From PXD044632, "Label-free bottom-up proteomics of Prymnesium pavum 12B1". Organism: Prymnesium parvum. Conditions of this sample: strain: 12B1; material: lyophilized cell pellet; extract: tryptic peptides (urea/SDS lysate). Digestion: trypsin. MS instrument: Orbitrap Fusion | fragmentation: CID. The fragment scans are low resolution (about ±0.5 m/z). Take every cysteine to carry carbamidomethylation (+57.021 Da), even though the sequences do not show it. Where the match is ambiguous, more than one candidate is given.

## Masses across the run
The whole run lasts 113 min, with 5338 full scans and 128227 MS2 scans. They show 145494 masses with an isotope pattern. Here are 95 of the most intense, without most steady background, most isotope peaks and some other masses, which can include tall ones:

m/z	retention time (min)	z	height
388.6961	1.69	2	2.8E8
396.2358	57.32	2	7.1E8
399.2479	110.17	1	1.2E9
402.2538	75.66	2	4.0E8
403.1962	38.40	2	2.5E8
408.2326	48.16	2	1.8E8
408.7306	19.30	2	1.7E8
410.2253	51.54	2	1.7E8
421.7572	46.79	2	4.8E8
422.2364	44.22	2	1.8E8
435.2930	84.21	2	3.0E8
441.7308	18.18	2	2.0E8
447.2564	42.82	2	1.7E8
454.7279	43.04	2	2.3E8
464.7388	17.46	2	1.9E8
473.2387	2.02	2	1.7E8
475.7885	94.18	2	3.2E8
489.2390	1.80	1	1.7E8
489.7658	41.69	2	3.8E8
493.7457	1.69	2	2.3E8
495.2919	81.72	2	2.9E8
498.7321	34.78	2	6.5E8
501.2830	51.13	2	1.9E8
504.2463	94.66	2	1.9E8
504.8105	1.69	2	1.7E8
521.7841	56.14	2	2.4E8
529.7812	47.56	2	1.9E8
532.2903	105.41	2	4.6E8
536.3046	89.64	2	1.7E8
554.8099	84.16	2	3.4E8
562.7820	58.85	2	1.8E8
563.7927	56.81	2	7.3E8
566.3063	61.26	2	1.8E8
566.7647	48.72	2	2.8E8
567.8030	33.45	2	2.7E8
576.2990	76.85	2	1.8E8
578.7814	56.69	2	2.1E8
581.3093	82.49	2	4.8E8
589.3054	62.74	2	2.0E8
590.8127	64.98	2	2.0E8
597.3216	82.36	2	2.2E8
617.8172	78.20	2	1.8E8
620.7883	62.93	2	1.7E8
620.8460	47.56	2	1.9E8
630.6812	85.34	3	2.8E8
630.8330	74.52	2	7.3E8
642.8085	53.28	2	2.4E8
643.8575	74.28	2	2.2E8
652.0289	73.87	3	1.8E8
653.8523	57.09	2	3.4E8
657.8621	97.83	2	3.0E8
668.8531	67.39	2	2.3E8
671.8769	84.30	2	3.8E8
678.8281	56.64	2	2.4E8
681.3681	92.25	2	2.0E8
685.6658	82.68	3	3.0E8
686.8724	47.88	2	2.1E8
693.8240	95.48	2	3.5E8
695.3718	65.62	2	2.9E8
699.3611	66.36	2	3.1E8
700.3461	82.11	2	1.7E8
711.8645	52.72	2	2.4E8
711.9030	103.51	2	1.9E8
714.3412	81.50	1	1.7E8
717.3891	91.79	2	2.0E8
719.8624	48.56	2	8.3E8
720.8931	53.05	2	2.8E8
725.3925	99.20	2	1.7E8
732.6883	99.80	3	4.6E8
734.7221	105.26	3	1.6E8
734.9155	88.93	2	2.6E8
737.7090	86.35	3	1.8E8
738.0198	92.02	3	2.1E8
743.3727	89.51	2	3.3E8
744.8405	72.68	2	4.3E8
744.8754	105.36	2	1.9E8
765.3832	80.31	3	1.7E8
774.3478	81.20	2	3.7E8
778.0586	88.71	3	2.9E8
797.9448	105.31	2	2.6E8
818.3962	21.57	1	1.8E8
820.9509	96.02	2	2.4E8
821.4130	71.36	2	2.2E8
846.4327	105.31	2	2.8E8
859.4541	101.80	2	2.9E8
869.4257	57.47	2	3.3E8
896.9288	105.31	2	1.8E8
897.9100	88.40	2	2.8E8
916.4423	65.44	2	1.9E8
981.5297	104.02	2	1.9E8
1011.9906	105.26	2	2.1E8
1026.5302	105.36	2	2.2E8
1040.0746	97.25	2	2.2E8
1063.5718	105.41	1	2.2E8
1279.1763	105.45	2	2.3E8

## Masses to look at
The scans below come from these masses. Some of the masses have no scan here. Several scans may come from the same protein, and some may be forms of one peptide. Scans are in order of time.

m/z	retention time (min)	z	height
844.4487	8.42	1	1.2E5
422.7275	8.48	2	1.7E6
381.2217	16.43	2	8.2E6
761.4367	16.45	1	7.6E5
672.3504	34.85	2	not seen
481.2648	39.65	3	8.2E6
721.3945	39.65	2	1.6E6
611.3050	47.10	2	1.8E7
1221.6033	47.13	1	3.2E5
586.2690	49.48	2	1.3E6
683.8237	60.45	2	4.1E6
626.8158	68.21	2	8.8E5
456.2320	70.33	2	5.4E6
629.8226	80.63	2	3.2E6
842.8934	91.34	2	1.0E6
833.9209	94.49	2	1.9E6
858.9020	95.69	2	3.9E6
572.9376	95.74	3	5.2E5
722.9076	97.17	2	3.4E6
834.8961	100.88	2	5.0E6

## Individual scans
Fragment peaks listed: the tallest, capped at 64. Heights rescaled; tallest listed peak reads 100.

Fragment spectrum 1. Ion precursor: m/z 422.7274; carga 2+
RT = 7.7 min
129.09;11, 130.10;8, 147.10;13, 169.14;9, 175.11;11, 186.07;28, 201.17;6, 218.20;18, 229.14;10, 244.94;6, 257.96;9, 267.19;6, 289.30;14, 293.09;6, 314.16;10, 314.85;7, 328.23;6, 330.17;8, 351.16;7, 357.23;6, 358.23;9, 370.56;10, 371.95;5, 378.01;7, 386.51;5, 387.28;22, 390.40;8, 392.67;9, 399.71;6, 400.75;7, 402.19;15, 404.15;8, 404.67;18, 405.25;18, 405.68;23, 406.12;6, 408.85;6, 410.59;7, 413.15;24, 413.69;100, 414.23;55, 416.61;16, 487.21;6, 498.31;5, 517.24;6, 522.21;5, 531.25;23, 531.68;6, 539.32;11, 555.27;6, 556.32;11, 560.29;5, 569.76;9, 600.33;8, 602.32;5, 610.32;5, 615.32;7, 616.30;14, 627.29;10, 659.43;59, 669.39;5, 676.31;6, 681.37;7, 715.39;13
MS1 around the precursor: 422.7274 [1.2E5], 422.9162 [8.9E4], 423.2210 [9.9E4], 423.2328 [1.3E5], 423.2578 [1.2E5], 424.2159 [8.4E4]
Peak annotations: 129.09: y1-18; 147.10: y1; 169.14: b2-17; 186.07: b2; 201.17: y2-17; 218.20: y2; 289.30: y3; 314.16: b3; 330.17: y6^2; 387.28: y7^2; 402.19: y4; 413.69: precursor-18^2; 531.25: y5; 539.32: b5-17; 556.32: b5; 610.32: b6-17; 627.29: b6; 659.43: y6; 681.37: b7-17
Assignment: ANQELAAK
Est. probability: 99%

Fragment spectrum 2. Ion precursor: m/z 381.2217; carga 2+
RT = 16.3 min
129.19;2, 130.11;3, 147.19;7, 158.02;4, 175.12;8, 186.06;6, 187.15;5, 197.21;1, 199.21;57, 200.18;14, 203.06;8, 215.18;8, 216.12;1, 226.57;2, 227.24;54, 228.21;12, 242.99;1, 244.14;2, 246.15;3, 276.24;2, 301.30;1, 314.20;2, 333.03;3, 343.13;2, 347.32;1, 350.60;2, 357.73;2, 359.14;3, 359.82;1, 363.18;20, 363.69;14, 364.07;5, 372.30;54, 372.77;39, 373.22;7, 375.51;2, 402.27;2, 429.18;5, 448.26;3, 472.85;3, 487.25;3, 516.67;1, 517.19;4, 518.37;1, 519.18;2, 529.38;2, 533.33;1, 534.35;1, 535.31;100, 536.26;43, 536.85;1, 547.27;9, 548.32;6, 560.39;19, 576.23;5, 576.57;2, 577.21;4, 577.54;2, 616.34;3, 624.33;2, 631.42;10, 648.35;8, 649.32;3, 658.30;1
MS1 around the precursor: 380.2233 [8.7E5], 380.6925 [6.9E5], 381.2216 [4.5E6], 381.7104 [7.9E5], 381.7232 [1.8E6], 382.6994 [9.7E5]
Peak annotations: 130.11: y1-17; 147.19: y1; 199.21: a2; 227.24: b2; 314.20: b3; 372.30: precursor-18^2; 448.26: y4; 535.31: y5; 536.26: y5+i; 631.42: y6-17; 648.35: y6; 649.32: y6+i
Assignment: LLSTAEK
Est. probability: 90%

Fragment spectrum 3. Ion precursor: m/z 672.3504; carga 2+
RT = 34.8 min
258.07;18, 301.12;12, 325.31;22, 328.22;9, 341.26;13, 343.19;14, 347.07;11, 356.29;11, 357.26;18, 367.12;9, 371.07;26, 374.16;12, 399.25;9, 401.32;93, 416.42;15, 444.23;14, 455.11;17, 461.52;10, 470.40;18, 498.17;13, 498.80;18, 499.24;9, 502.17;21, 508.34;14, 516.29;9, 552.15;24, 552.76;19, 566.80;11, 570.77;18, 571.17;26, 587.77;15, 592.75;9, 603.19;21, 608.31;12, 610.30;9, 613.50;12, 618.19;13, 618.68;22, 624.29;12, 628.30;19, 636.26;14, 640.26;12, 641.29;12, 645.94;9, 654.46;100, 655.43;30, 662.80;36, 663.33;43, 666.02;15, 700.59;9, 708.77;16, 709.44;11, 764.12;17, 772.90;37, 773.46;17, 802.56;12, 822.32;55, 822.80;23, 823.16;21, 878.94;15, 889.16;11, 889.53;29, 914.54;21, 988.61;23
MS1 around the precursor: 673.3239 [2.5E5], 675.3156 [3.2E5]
Peak annotations: 328.22: a5; 356.29: b5 or y3-18; 374.16: y3; 455.11: b6; 502.17: y5; 603.19: y6; 663.33: precursor-18^2; 802.56: y8; 889.53: y9; 988.61: y10
Assignment: AGGAVVSQATGAAQR
Est. probability: 99%

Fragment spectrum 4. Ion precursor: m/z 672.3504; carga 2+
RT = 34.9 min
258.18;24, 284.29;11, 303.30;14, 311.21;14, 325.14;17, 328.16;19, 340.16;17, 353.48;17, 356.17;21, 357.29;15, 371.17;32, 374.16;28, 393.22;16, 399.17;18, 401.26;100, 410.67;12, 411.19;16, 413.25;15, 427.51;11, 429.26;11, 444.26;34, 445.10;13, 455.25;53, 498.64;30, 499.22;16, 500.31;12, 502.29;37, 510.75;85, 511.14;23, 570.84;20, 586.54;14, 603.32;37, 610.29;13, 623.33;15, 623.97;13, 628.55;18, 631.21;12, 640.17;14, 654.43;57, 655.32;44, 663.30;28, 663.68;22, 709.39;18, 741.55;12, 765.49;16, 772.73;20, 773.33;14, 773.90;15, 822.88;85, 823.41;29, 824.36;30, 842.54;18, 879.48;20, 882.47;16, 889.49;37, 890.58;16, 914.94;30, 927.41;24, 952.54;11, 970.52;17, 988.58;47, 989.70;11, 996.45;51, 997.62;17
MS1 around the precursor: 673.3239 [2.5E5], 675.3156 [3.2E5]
The same precursor as scan 3 and at about the same time. Recurring here: that scan's b6, y3, y5, y6, y9 and y10.
Peak annotations: 303.30: y2; 328.16: a5; 356.17: b5; 374.16: y3; 455.25: b6; 502.29: y5; 603.32: y6; 663.30: precursor-18^2; 824.36: b10-18; 842.54: b10; 882.47: b11-17; 889.49: y9; 890.58: y9+i; 952.54: b12-18; 970.52: b12; 988.58: y10; 989.70: y10+i
Assignment: AGGAVVSQATGAAQR
Est. probability: 99%

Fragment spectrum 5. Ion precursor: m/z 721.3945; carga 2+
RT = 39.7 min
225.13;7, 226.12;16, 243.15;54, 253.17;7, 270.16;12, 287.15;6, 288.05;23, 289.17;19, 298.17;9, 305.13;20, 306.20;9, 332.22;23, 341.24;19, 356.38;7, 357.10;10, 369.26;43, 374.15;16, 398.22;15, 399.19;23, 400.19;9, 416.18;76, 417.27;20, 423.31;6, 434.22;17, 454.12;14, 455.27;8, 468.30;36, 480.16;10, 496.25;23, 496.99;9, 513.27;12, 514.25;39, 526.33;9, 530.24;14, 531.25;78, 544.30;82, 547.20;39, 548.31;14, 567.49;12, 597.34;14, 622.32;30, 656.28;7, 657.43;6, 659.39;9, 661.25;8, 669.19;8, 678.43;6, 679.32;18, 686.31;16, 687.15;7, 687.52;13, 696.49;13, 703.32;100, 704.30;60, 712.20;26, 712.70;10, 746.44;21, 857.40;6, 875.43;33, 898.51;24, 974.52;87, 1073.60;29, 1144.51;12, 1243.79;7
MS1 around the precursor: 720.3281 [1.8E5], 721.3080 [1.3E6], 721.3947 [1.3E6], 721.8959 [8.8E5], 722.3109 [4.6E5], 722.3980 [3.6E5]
Peak annotations: 270.16: a3; 298.17: b3; 332.22: y3; 341.24: a4; 369.26: b4; 468.30: b5; 526.33: y5-18; 544.30: y5; 567.49: b6; 622.32: y12^2; 659.39: y6; 678.43: b7-18; 696.49: b7; 712.70: precursor-18^2; 746.44: y7; 857.40: y8-18; 875.43: y8; 898.51: b9; 974.52: y9; 1073.60: y10; 1144.51: y11; 1243.79: y12
Assignment: VVVAVVESDPDKGK
Est. probability: 99%

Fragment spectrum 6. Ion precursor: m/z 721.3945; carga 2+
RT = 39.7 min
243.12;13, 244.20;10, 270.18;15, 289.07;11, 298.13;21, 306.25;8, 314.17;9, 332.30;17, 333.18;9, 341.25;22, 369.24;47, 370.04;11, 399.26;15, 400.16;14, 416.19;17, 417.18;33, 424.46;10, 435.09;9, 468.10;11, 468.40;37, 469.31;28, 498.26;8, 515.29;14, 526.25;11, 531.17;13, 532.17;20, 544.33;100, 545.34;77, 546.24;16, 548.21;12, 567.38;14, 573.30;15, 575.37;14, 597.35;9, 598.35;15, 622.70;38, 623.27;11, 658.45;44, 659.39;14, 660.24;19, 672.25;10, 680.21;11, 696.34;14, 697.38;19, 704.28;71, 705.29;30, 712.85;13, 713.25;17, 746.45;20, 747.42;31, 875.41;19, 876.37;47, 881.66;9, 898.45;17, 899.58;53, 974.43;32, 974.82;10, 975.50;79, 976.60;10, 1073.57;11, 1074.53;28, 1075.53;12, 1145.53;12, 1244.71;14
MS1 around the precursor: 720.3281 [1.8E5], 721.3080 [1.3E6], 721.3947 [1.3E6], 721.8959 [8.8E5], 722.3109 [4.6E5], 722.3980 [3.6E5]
Same precursor as scan 5 and at about the same time. The peaks in common include that scan's b9, y3, y5, y7, y8, y9, y10 and y12^2.
Peak annotations: 270.18: a3; 298.13: b3; 314.17: y3-18; 332.30: y3; 341.25: a4; 369.24: b4; 370.04: b4+i; 468.40: b5; 526.25: y5-18; 544.33: y5; 567.38: b6; 622.70: y12^2; 696.34: b7; 746.45: y7; 875.41: y8; 898.45: b9; 974.43: y9; 1073.57: y10
Assignment: VVVAVVESDPDKGK
Est. probability: 99%

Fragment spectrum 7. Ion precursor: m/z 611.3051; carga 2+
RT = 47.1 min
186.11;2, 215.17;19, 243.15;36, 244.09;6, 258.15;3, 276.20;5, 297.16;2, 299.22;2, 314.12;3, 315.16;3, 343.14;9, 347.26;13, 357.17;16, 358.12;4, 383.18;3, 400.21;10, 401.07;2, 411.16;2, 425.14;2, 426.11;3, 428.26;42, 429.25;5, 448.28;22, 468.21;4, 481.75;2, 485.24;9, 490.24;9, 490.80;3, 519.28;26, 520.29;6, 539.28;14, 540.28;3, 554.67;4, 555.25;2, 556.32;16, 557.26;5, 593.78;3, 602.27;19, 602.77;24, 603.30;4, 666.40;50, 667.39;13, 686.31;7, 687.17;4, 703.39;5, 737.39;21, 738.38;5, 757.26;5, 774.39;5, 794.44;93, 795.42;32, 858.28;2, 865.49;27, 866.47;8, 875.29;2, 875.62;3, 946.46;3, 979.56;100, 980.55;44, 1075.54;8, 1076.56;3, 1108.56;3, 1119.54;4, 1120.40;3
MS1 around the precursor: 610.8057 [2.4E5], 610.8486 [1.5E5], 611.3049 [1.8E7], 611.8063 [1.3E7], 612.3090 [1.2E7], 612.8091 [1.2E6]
Peak annotations: 215.17: a2; 243.15: b2; 258.15: y2-18; 276.20: y2; 347.26: y3; 357.17: b3; 358.12: b3+i; 400.21: a4; 411.16: b4-17; 428.26: b4; 429.25: b4+i; 448.28: y4; 468.21: b5-17; 485.24: b5; 490.24: y10^2; 519.28: y5; 520.29: y5+i; 539.28: b6-17; 540.28: b6-17+i; 556.32: b6; 557.26: b6+i; 602.27: precursor-18^2; 666.40: y6; 667.39: y6+i; 686.31: b7-17; 687.17: b7-17+i; 703.39: b7; 737.39: y7; 738.38: y7+i; 774.39: b8; 794.44: y8; 795.42: y8+i; 865.49: y9; 866.47: y9+i; 946.46: b10; 979.56: y10; 980.55: y10+i; 1075.54: b11; 1076.56: b11+i; 1108.56: y11
Assignment: LENAGAFATAEK
Est. probability: 99%

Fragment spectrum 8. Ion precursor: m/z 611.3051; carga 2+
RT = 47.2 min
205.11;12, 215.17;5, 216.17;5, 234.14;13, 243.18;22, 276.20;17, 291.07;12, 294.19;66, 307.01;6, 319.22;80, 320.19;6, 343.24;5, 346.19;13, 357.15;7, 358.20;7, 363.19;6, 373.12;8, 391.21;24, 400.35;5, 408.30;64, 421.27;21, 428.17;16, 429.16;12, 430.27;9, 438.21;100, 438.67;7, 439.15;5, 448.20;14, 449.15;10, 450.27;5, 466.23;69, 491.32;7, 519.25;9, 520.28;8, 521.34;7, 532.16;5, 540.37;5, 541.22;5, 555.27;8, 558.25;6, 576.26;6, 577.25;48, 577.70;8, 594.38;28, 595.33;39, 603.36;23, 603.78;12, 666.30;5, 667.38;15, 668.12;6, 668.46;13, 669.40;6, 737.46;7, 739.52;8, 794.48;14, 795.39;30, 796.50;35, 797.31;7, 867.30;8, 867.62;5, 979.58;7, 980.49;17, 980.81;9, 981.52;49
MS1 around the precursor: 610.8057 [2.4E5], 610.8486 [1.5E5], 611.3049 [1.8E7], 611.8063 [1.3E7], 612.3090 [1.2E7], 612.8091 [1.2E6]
The same precursor as scan 7 and at about the same time. The peaks in common include scan 7's b4, y2, y4, y5, y6, y7, y8 and y10.
Peak annotations: 215.17: a2; 243.18: b2; 276.20: y2; 357.15: b3; 400.35: a4; 428.17: b4; 448.20: y4; 519.25: y5; 666.30: y6; 737.46: y7; 794.48: y8; 979.58: y10
Assignment: LENAGAFATAEK
Est. probability: 90%

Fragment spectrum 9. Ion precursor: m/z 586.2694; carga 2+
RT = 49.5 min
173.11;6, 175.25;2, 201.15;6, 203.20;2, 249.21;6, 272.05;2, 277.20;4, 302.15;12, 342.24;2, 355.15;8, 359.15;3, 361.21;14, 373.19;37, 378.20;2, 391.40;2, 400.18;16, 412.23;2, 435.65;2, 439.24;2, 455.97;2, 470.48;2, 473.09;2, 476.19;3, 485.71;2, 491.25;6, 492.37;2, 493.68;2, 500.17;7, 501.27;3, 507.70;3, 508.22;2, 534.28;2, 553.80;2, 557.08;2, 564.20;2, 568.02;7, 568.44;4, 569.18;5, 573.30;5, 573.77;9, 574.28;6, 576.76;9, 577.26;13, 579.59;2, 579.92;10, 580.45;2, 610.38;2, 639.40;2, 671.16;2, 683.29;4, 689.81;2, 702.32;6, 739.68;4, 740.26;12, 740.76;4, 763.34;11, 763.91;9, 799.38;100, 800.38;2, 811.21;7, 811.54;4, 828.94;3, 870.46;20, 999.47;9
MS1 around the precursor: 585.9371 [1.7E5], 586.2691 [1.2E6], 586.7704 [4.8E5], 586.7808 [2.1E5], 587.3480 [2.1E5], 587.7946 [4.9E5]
Peak annotations: 173.11: b2; 302.15: b3; 355.15: b4-18; 361.21: y2; 373.19: b4; 400.18: y6^2; 476.19: y3; 577.26: precursor-18^2; 702.32: y5; 799.38: y6; 800.38: y6+i; 870.46: y7; 999.47: y8
Assignment: TAEAPPEDWR
Est. probability: 99%

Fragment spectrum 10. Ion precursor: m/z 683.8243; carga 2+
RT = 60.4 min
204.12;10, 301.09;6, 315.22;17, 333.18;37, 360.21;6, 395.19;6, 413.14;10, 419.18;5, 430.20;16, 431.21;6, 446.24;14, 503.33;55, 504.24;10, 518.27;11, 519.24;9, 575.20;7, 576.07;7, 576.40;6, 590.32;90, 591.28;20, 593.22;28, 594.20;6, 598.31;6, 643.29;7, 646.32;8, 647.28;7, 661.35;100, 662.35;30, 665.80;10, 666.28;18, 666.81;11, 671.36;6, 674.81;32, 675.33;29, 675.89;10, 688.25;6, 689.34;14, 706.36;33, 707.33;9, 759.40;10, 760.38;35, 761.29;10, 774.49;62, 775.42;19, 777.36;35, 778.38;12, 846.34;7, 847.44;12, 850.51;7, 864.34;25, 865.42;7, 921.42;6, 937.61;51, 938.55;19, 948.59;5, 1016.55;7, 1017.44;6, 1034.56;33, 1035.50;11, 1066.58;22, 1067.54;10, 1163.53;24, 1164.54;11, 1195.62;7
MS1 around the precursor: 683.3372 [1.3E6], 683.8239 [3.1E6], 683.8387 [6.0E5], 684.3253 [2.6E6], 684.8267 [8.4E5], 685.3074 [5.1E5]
Peak annotations: 204.12: y2; 301.09: b3; 315.22: y3-18; 333.18: y3; 413.14: b4-17; 430.20: b4; 446.24: y4; 503.33: y5; 504.24: y5+i; 575.20: b5-18; 590.32: y6; 591.28: y6+i; 593.22: b5; 594.20: b5+i; 598.31: y11^2; 643.29: y7-18; 646.32: y12-18^2; 661.35: y7; 662.35: y7+i; 674.81: precursor-18^2; 688.25: b6-18; 689.34: b6-17; 706.36: b6; 707.33: b6+i; 759.40: b7-18; 760.38: b7-17; 761.29: b7-17+i; 774.49: y8; 775.42: y8+i; 777.36: b7; 778.38: b7+i; 846.34: b8-18; 847.44: b8-17; 864.34: b8; 865.42: b8+i; 921.42: b9; 937.61: y9; 938.55: y9+i; 1016.55: b10-18; 1034.56: b10; 1035.50: b10+i; 1066.58: y10; 1067.54: y10+i; 1163.53: b11; 1164.54: b11+i; 1195.62: y11
Assignment: GNEEYLASGIEGK
Est. probability: 99%

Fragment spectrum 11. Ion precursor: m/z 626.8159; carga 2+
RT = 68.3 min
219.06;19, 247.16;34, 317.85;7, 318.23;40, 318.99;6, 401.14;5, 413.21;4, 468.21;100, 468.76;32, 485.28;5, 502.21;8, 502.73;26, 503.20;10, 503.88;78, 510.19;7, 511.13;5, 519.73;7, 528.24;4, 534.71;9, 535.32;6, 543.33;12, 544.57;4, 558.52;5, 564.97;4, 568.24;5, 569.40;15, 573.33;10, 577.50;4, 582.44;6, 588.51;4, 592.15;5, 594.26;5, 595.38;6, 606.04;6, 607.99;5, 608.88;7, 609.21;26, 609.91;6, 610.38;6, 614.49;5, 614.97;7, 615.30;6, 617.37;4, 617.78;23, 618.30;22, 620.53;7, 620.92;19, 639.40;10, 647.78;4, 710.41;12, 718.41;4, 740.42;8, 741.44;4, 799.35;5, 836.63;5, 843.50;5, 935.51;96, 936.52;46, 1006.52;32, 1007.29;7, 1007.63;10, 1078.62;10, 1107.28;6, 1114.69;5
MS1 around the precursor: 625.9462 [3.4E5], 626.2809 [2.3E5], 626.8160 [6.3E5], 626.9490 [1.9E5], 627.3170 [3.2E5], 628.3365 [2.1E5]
Peak annotations: 219.06: a2; 247.16: b2; 318.23: b3; 468.21: y9^2; 503.88: y10^2; 510.19: y4; 543.33: b6; 577.50: y11^2; 614.49: b7; 617.78: precursor-18^2; 639.40: y5; 710.41: y6; 935.51: y9; 936.52: y9+i; 1006.52: y10; 1078.62: b11
Assignment: VFAPGAAESFTR
Est. probability: 99%

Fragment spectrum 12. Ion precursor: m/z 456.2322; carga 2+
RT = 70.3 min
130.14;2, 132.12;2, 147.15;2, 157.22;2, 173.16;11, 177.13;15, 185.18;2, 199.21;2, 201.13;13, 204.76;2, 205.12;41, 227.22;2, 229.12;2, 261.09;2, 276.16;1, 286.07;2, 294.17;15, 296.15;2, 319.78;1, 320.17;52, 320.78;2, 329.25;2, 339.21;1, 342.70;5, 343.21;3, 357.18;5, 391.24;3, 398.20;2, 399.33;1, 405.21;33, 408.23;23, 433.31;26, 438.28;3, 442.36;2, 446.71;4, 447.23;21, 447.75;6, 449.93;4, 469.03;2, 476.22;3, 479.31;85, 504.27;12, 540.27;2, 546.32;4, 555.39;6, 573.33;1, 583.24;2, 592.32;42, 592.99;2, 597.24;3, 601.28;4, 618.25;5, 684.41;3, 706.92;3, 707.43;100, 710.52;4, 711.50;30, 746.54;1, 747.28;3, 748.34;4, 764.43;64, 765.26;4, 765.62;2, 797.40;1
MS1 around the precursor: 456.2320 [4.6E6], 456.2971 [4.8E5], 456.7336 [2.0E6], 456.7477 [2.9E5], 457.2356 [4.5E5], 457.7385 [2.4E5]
Peak annotations: 147.15: y1; 177.13: a2; 205.12: b2; 294.17: y2; 320.17: b3; 391.24: y3-17; 408.23: y3; 433.31: b4; 447.23: precursor-18^2; 476.22: a5; 479.31: y4; 504.27: b5; 592.32: y5; 601.28: b6-17; 618.25: b6; 707.43: y6; 748.34: b7-17; 764.43: y7
Assignment: FGDLANFK
Est. probability: 99%

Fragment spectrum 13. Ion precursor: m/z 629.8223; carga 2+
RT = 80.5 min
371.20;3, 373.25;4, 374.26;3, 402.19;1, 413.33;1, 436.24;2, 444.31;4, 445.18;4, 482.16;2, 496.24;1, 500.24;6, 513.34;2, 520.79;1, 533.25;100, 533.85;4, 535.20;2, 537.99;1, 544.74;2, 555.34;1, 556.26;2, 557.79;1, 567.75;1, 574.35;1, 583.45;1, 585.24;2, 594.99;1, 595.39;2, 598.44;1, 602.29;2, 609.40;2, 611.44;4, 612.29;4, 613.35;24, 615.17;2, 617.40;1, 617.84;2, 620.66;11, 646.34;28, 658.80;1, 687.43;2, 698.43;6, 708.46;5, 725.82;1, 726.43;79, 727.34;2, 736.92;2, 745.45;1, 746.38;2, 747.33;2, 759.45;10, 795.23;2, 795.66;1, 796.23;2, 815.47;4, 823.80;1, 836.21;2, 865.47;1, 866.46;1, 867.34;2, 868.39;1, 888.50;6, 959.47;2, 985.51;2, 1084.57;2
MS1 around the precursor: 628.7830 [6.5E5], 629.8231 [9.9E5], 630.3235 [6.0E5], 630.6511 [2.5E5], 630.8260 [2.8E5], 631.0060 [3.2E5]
Peak annotations: 371.20: b4; 436.24: y3; 482.16: b5-18; 500.24: b5; 533.25: y4; 595.39: b6-18; 613.35: b6; 620.66: precursor-18^2; 646.34: y5; 698.43: a7; 708.46: b7-18; 726.43: b7; 727.34: b7+i; 759.45: y6; 888.50: y7; 959.47: y8
Assignment: GLEAELLPTCR
Est. probability: 99%

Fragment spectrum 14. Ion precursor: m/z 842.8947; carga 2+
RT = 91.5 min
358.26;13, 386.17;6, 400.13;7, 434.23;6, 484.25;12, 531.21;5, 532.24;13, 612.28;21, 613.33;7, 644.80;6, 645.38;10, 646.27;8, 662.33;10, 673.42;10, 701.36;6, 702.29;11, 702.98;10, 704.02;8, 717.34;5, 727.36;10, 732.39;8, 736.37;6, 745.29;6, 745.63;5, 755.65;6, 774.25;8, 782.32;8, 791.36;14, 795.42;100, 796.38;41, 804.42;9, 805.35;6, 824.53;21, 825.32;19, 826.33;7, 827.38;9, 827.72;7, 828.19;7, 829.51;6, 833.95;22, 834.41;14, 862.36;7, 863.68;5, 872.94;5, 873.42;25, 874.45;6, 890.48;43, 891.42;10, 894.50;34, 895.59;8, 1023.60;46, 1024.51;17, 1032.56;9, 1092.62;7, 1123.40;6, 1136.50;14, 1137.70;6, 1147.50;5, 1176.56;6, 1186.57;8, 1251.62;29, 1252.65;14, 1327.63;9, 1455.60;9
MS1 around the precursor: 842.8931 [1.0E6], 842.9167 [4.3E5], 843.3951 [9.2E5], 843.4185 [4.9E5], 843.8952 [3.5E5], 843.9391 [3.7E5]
Peak annotations: 434.23: b4; 531.21: b5-18; 532.24: b5-17; 645.38: b6-17; 662.33: b6; 791.36: b7; 795.42: y7; 796.38: y7+i; 833.95: precursor-18^2; 873.42: b8-17; 874.45: b8-17+i; 890.48: b8; 891.42: b8+i; 894.50: y8; 895.59: y8+i; 1023.60: y9; 1024.51: y9+i; 1136.50: y10; 1251.62: y11; 1252.65: y11+i
Assignment: YNGVDIEVPAFEM[Oxidation]GK
Est. probability: 90%

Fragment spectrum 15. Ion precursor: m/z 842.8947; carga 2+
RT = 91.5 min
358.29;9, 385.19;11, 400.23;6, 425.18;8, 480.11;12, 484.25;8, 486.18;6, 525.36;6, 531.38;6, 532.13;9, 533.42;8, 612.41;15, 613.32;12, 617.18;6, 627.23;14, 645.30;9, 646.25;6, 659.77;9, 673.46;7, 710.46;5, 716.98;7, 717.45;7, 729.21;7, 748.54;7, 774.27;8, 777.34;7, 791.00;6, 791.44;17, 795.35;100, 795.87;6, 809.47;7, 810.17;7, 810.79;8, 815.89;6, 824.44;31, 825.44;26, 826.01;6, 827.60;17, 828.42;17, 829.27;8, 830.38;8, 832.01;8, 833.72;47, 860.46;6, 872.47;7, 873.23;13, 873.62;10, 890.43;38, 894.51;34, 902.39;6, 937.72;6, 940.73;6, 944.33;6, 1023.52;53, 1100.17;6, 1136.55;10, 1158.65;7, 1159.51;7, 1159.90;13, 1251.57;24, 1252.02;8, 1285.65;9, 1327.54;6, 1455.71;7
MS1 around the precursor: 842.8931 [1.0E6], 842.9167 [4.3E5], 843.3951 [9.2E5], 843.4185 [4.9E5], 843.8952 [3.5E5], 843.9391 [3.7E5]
The same precursor as scan 14 and at about the same time. The peaks in common include scan 14's b7, b8, y7, y8, y9, y10 and y11.
Peak annotations: 480.11: y4; 532.13: b5-17; 627.23: y5; 645.30: b6-17; 774.27: b7-17; 777.34: y7-18; 791.44: b7; 795.35: y7; 833.72: precursor-18^2; 872.47: b8-18; 890.43: b8; 894.51: y8; 1023.52: y9; 1136.55: y10; 1251.57: y11
Assignment: YNGVDIEVPAFEM[Oxidation]GK
Est. probability: 99%

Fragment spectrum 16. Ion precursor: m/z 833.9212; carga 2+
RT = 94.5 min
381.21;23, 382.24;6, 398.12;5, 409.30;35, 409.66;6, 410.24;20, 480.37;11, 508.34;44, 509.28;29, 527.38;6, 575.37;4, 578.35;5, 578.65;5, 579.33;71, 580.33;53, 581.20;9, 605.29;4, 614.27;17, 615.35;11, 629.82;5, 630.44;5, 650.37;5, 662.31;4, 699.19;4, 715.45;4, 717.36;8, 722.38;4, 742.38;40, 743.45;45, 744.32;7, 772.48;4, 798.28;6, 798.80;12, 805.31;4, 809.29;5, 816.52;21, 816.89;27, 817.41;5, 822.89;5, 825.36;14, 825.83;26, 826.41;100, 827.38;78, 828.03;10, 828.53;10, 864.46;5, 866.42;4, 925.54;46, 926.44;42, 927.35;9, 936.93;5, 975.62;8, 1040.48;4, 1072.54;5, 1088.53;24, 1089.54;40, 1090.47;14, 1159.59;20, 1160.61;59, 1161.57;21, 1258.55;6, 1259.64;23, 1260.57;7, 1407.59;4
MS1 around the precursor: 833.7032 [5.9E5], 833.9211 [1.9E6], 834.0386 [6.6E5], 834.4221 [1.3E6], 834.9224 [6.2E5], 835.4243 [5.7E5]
Peak annotations: 381.21: y3-17 or a4; 398.12: y3; 409.30: b4; 480.37: a5; 508.34: b5; 527.38: y4; 579.33: b6; 614.27: y5; 629.82: y11^2; 742.38: b7; 809.29: y7-17; 826.41: y7; 925.54: y8; 1088.53: y9; 1159.59: y10; 1258.55: y11
Assignment: [Gln->pyro-Glu]-QLAIVAYVPDSEHNK
Est. probability: 99%

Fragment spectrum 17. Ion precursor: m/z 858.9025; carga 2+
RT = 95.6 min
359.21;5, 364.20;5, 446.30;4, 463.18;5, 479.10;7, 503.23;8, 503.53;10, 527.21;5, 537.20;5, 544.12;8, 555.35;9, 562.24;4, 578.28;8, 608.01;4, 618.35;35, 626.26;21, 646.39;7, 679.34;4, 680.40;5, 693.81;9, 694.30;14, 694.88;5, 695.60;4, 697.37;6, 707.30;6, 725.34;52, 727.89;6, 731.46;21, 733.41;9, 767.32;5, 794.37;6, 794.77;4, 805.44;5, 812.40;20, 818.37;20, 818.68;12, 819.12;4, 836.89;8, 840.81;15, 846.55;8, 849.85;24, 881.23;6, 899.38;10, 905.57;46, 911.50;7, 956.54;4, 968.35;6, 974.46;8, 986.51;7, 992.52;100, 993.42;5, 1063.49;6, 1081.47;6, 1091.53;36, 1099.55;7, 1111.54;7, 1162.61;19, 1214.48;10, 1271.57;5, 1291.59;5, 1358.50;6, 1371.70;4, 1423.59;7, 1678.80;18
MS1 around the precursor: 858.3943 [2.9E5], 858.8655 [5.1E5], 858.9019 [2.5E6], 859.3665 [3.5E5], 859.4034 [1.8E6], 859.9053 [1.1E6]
Peak annotations: 359.21: y3; 446.30: y4; 503.23: y5; 527.21: a4; 537.20: b4-18; 555.35: b4; 618.35: y6; 626.26: b5; 646.39: y13^2; 697.37: a6; 707.30: b6-18; 725.34: b6; 727.89: y14^2; 731.46: y7; 794.37: b7-18; 812.40: b7; 818.37: y8; 849.85: precursor-18^2; 899.38: b8; 905.57: y9; 968.35: b9-18; 974.46: y10-18; 986.51: b9; 992.52: y10; 993.42: y10+i; 1081.47: b10-18; 1091.53: y11; 1099.55: b10; 1162.61: y12; 1214.48: b11; 1271.57: b12; 1291.59: y13; 1358.50: b13
Assignment: FDYEAVSSSLDGSLAR
Est. probability: 99%

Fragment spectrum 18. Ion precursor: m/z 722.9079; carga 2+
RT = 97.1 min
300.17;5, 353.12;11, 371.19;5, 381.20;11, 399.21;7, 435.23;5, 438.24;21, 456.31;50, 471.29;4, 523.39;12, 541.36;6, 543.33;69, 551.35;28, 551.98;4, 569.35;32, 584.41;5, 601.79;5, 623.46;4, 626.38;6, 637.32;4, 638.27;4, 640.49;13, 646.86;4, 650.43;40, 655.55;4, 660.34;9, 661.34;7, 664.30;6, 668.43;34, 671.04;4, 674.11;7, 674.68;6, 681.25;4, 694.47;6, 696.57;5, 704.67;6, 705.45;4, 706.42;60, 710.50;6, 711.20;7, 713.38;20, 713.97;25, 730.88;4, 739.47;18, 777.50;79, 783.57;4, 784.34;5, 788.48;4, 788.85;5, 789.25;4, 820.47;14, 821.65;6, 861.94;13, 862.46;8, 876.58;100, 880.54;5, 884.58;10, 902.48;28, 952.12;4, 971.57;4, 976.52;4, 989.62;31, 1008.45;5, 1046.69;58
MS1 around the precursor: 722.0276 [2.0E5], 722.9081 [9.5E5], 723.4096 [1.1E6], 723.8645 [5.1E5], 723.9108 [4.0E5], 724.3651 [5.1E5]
Peak annotations: 300.17: b3; 371.19: a4; 381.20: b4-18; 399.21: b4; 438.24: b5-18; 456.31: y4 or b5; 541.36: a6; 543.33: y5; 551.35: b6-18; 569.35: b6; 640.49: a7; 650.43: b7-18; 668.43: b7; 706.42: y6; 713.97: precursor-18^2; 739.47: b8; 777.50: y7; 876.58: y8; 884.58: b9-18; 902.48: b9; 989.62: y9; 1046.69: y10
Assignment: ELGVGIVAYSPLAR
Est. probability: 99%

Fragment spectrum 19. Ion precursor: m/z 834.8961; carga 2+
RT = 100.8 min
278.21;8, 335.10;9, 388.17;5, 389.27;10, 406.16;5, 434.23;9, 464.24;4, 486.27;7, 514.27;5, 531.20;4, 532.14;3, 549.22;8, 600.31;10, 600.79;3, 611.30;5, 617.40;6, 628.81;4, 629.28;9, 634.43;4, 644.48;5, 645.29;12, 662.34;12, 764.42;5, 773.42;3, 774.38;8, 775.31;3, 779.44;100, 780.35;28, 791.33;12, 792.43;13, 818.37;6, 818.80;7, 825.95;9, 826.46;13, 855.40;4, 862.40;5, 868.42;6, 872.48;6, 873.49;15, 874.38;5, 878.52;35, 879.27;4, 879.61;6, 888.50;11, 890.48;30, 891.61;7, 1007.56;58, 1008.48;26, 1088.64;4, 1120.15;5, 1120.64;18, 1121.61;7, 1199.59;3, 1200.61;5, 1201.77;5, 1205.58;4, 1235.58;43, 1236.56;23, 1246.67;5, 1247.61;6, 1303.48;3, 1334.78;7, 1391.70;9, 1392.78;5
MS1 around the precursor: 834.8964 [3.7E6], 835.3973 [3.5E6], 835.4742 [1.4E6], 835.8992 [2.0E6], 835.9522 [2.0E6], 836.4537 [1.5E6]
Against scan 14, this peptide measures about 16.00 Da lighter. Recurring here: that scan's b4, b6, b7 and b8. Shifted by that mass: scan 14's y7 to 779.44, y8 to 878.52, y9 to 1007.56, y10 to 1120.64, y11 to 1235.58.
Peak annotations: 278.21: b2; 335.10: y3 or b3; 406.16: a4; 434.23: b4; 464.24: y4; 531.20: b5-18; 549.22: b5; 611.30: y5; 634.43: a6; 645.29: b6-17; 662.34: b6; 773.42: b7-18; 774.38: b7-17; 775.31: b7-17+i; 779.44: y7; 780.35: y7+i; 791.33: b7; 825.95: precursor-18^2; 872.48: b8-18; 873.49: b8-17; 874.38: b8-17+i; 878.52: y8; 890.48: b8; 891.61: b8+i; 1007.56: y9; 1008.48: y9+i; 1120.64: y10; 1121.61: y10+i; 1205.58: b11; 1235.58: y11; 1236.56: y11+i; 1391.70: y13; 1392.78: y13+i
Assignment: YNGVDIEVPAFEMGK
Est. probability: 99%

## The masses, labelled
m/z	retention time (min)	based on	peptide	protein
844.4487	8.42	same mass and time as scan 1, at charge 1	ANQELAAK	NADP-dependent oxidoreductase domain-containing protein (A0AB34IE80)
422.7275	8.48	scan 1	ANQELAAK	NADP-dependent oxidoreductase domain-containing protein (A0AB34IE80)
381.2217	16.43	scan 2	LLSTAEK	Uncharacterized protein (A0AB34K4P5)
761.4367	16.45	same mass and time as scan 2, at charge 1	LLSTAEK	Uncharacterized protein (A0AB34K4P5)
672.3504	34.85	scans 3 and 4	AGGAVVSQATGAAQR	EF-hand domain-containing protein (A0AB34IQH5)
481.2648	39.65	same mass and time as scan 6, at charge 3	VVVAVVESDPDKGK	Elongation factor 1-gamma (A0AB34IKR5)
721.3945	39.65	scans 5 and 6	VVVAVVESDPDKGK	Elongation factor 1-gamma (A0AB34IKR5)
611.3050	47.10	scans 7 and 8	LENAGAFATAEK	Uncharacterized protein (A0AB34K4P5)
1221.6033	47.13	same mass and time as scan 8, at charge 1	LENAGAFATAEK	Uncharacterized protein (A0AB34K4P5)
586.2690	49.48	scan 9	TAEAPPEDWR	NADP-dependent oxidoreductase domain-containing protein (A0AB34IE80)
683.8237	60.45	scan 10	GNEEYLASGIEGK	NADP-dependent oxidoreductase domain-containing protein (A0AB34IE80)
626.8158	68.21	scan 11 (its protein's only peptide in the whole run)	VFAPGAAESFTR	UBX domain-containing protein (A0AB34JW84) (rests on one peptide)
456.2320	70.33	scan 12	FGDLANFK	NADP-dependent oxidoreductase domain-containing protein (A0AB34IE80)
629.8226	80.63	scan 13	GLEAELLPTCR	NADP-dependent oxidoreductase domain-containing protein (A0AB34IE80)
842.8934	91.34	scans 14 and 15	YNGVDIEVPAFEM[Oxidation]GK	Elongation factor 1-gamma (A0AB34IKR5)
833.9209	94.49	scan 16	[Gln->pyro-Glu]-QLAIVAYVPDSEHNK	Elongation factor 1-gamma (A0AB34IKR5)
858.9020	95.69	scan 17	FDYEAVSSSLDGSLAR	NADP-dependent oxidoreductase domain-containing protein (A0AB34IE80)
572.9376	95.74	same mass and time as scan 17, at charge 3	FDYEAVSSSLDGSLAR	NADP-dependent oxidoreductase domain-containing protein (A0AB34IE80)
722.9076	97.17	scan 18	ELGVGIVAYSPLAR	NADP-dependent oxidoreductase domain-containing protein (A0AB34IE80)
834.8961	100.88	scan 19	YNGVDIEVPAFEMGK	Elongation factor 1-gamma (A0AB34IKR5)

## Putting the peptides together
- Scans 1, 9, 10, 12, 13, 17 and 18: 7 peptides of NADP-dependent oxidoreductase domain-containing protein (AB1Y20_016454, A0AB34IE80). These scans cover residues 102-117, 189-213, 219-228, 234-249 and 323-335 of its 338 residues.
- Scans 2, 7 and 8: 2 peptides of Uncharacterized protein (AB1Y20_000171, A0AB34K4P5). These scans cover residues 84-95 and 105-111 of its 177 residues.
- Scans 5, 6, 14, 15, 16 and 19: 3 peptides of Elongation factor 1-gamma (AB1Y20_011907, A0AB34IKR5). These scans cover residues 21-35, 354-368 and 405-418 of its 465 residues.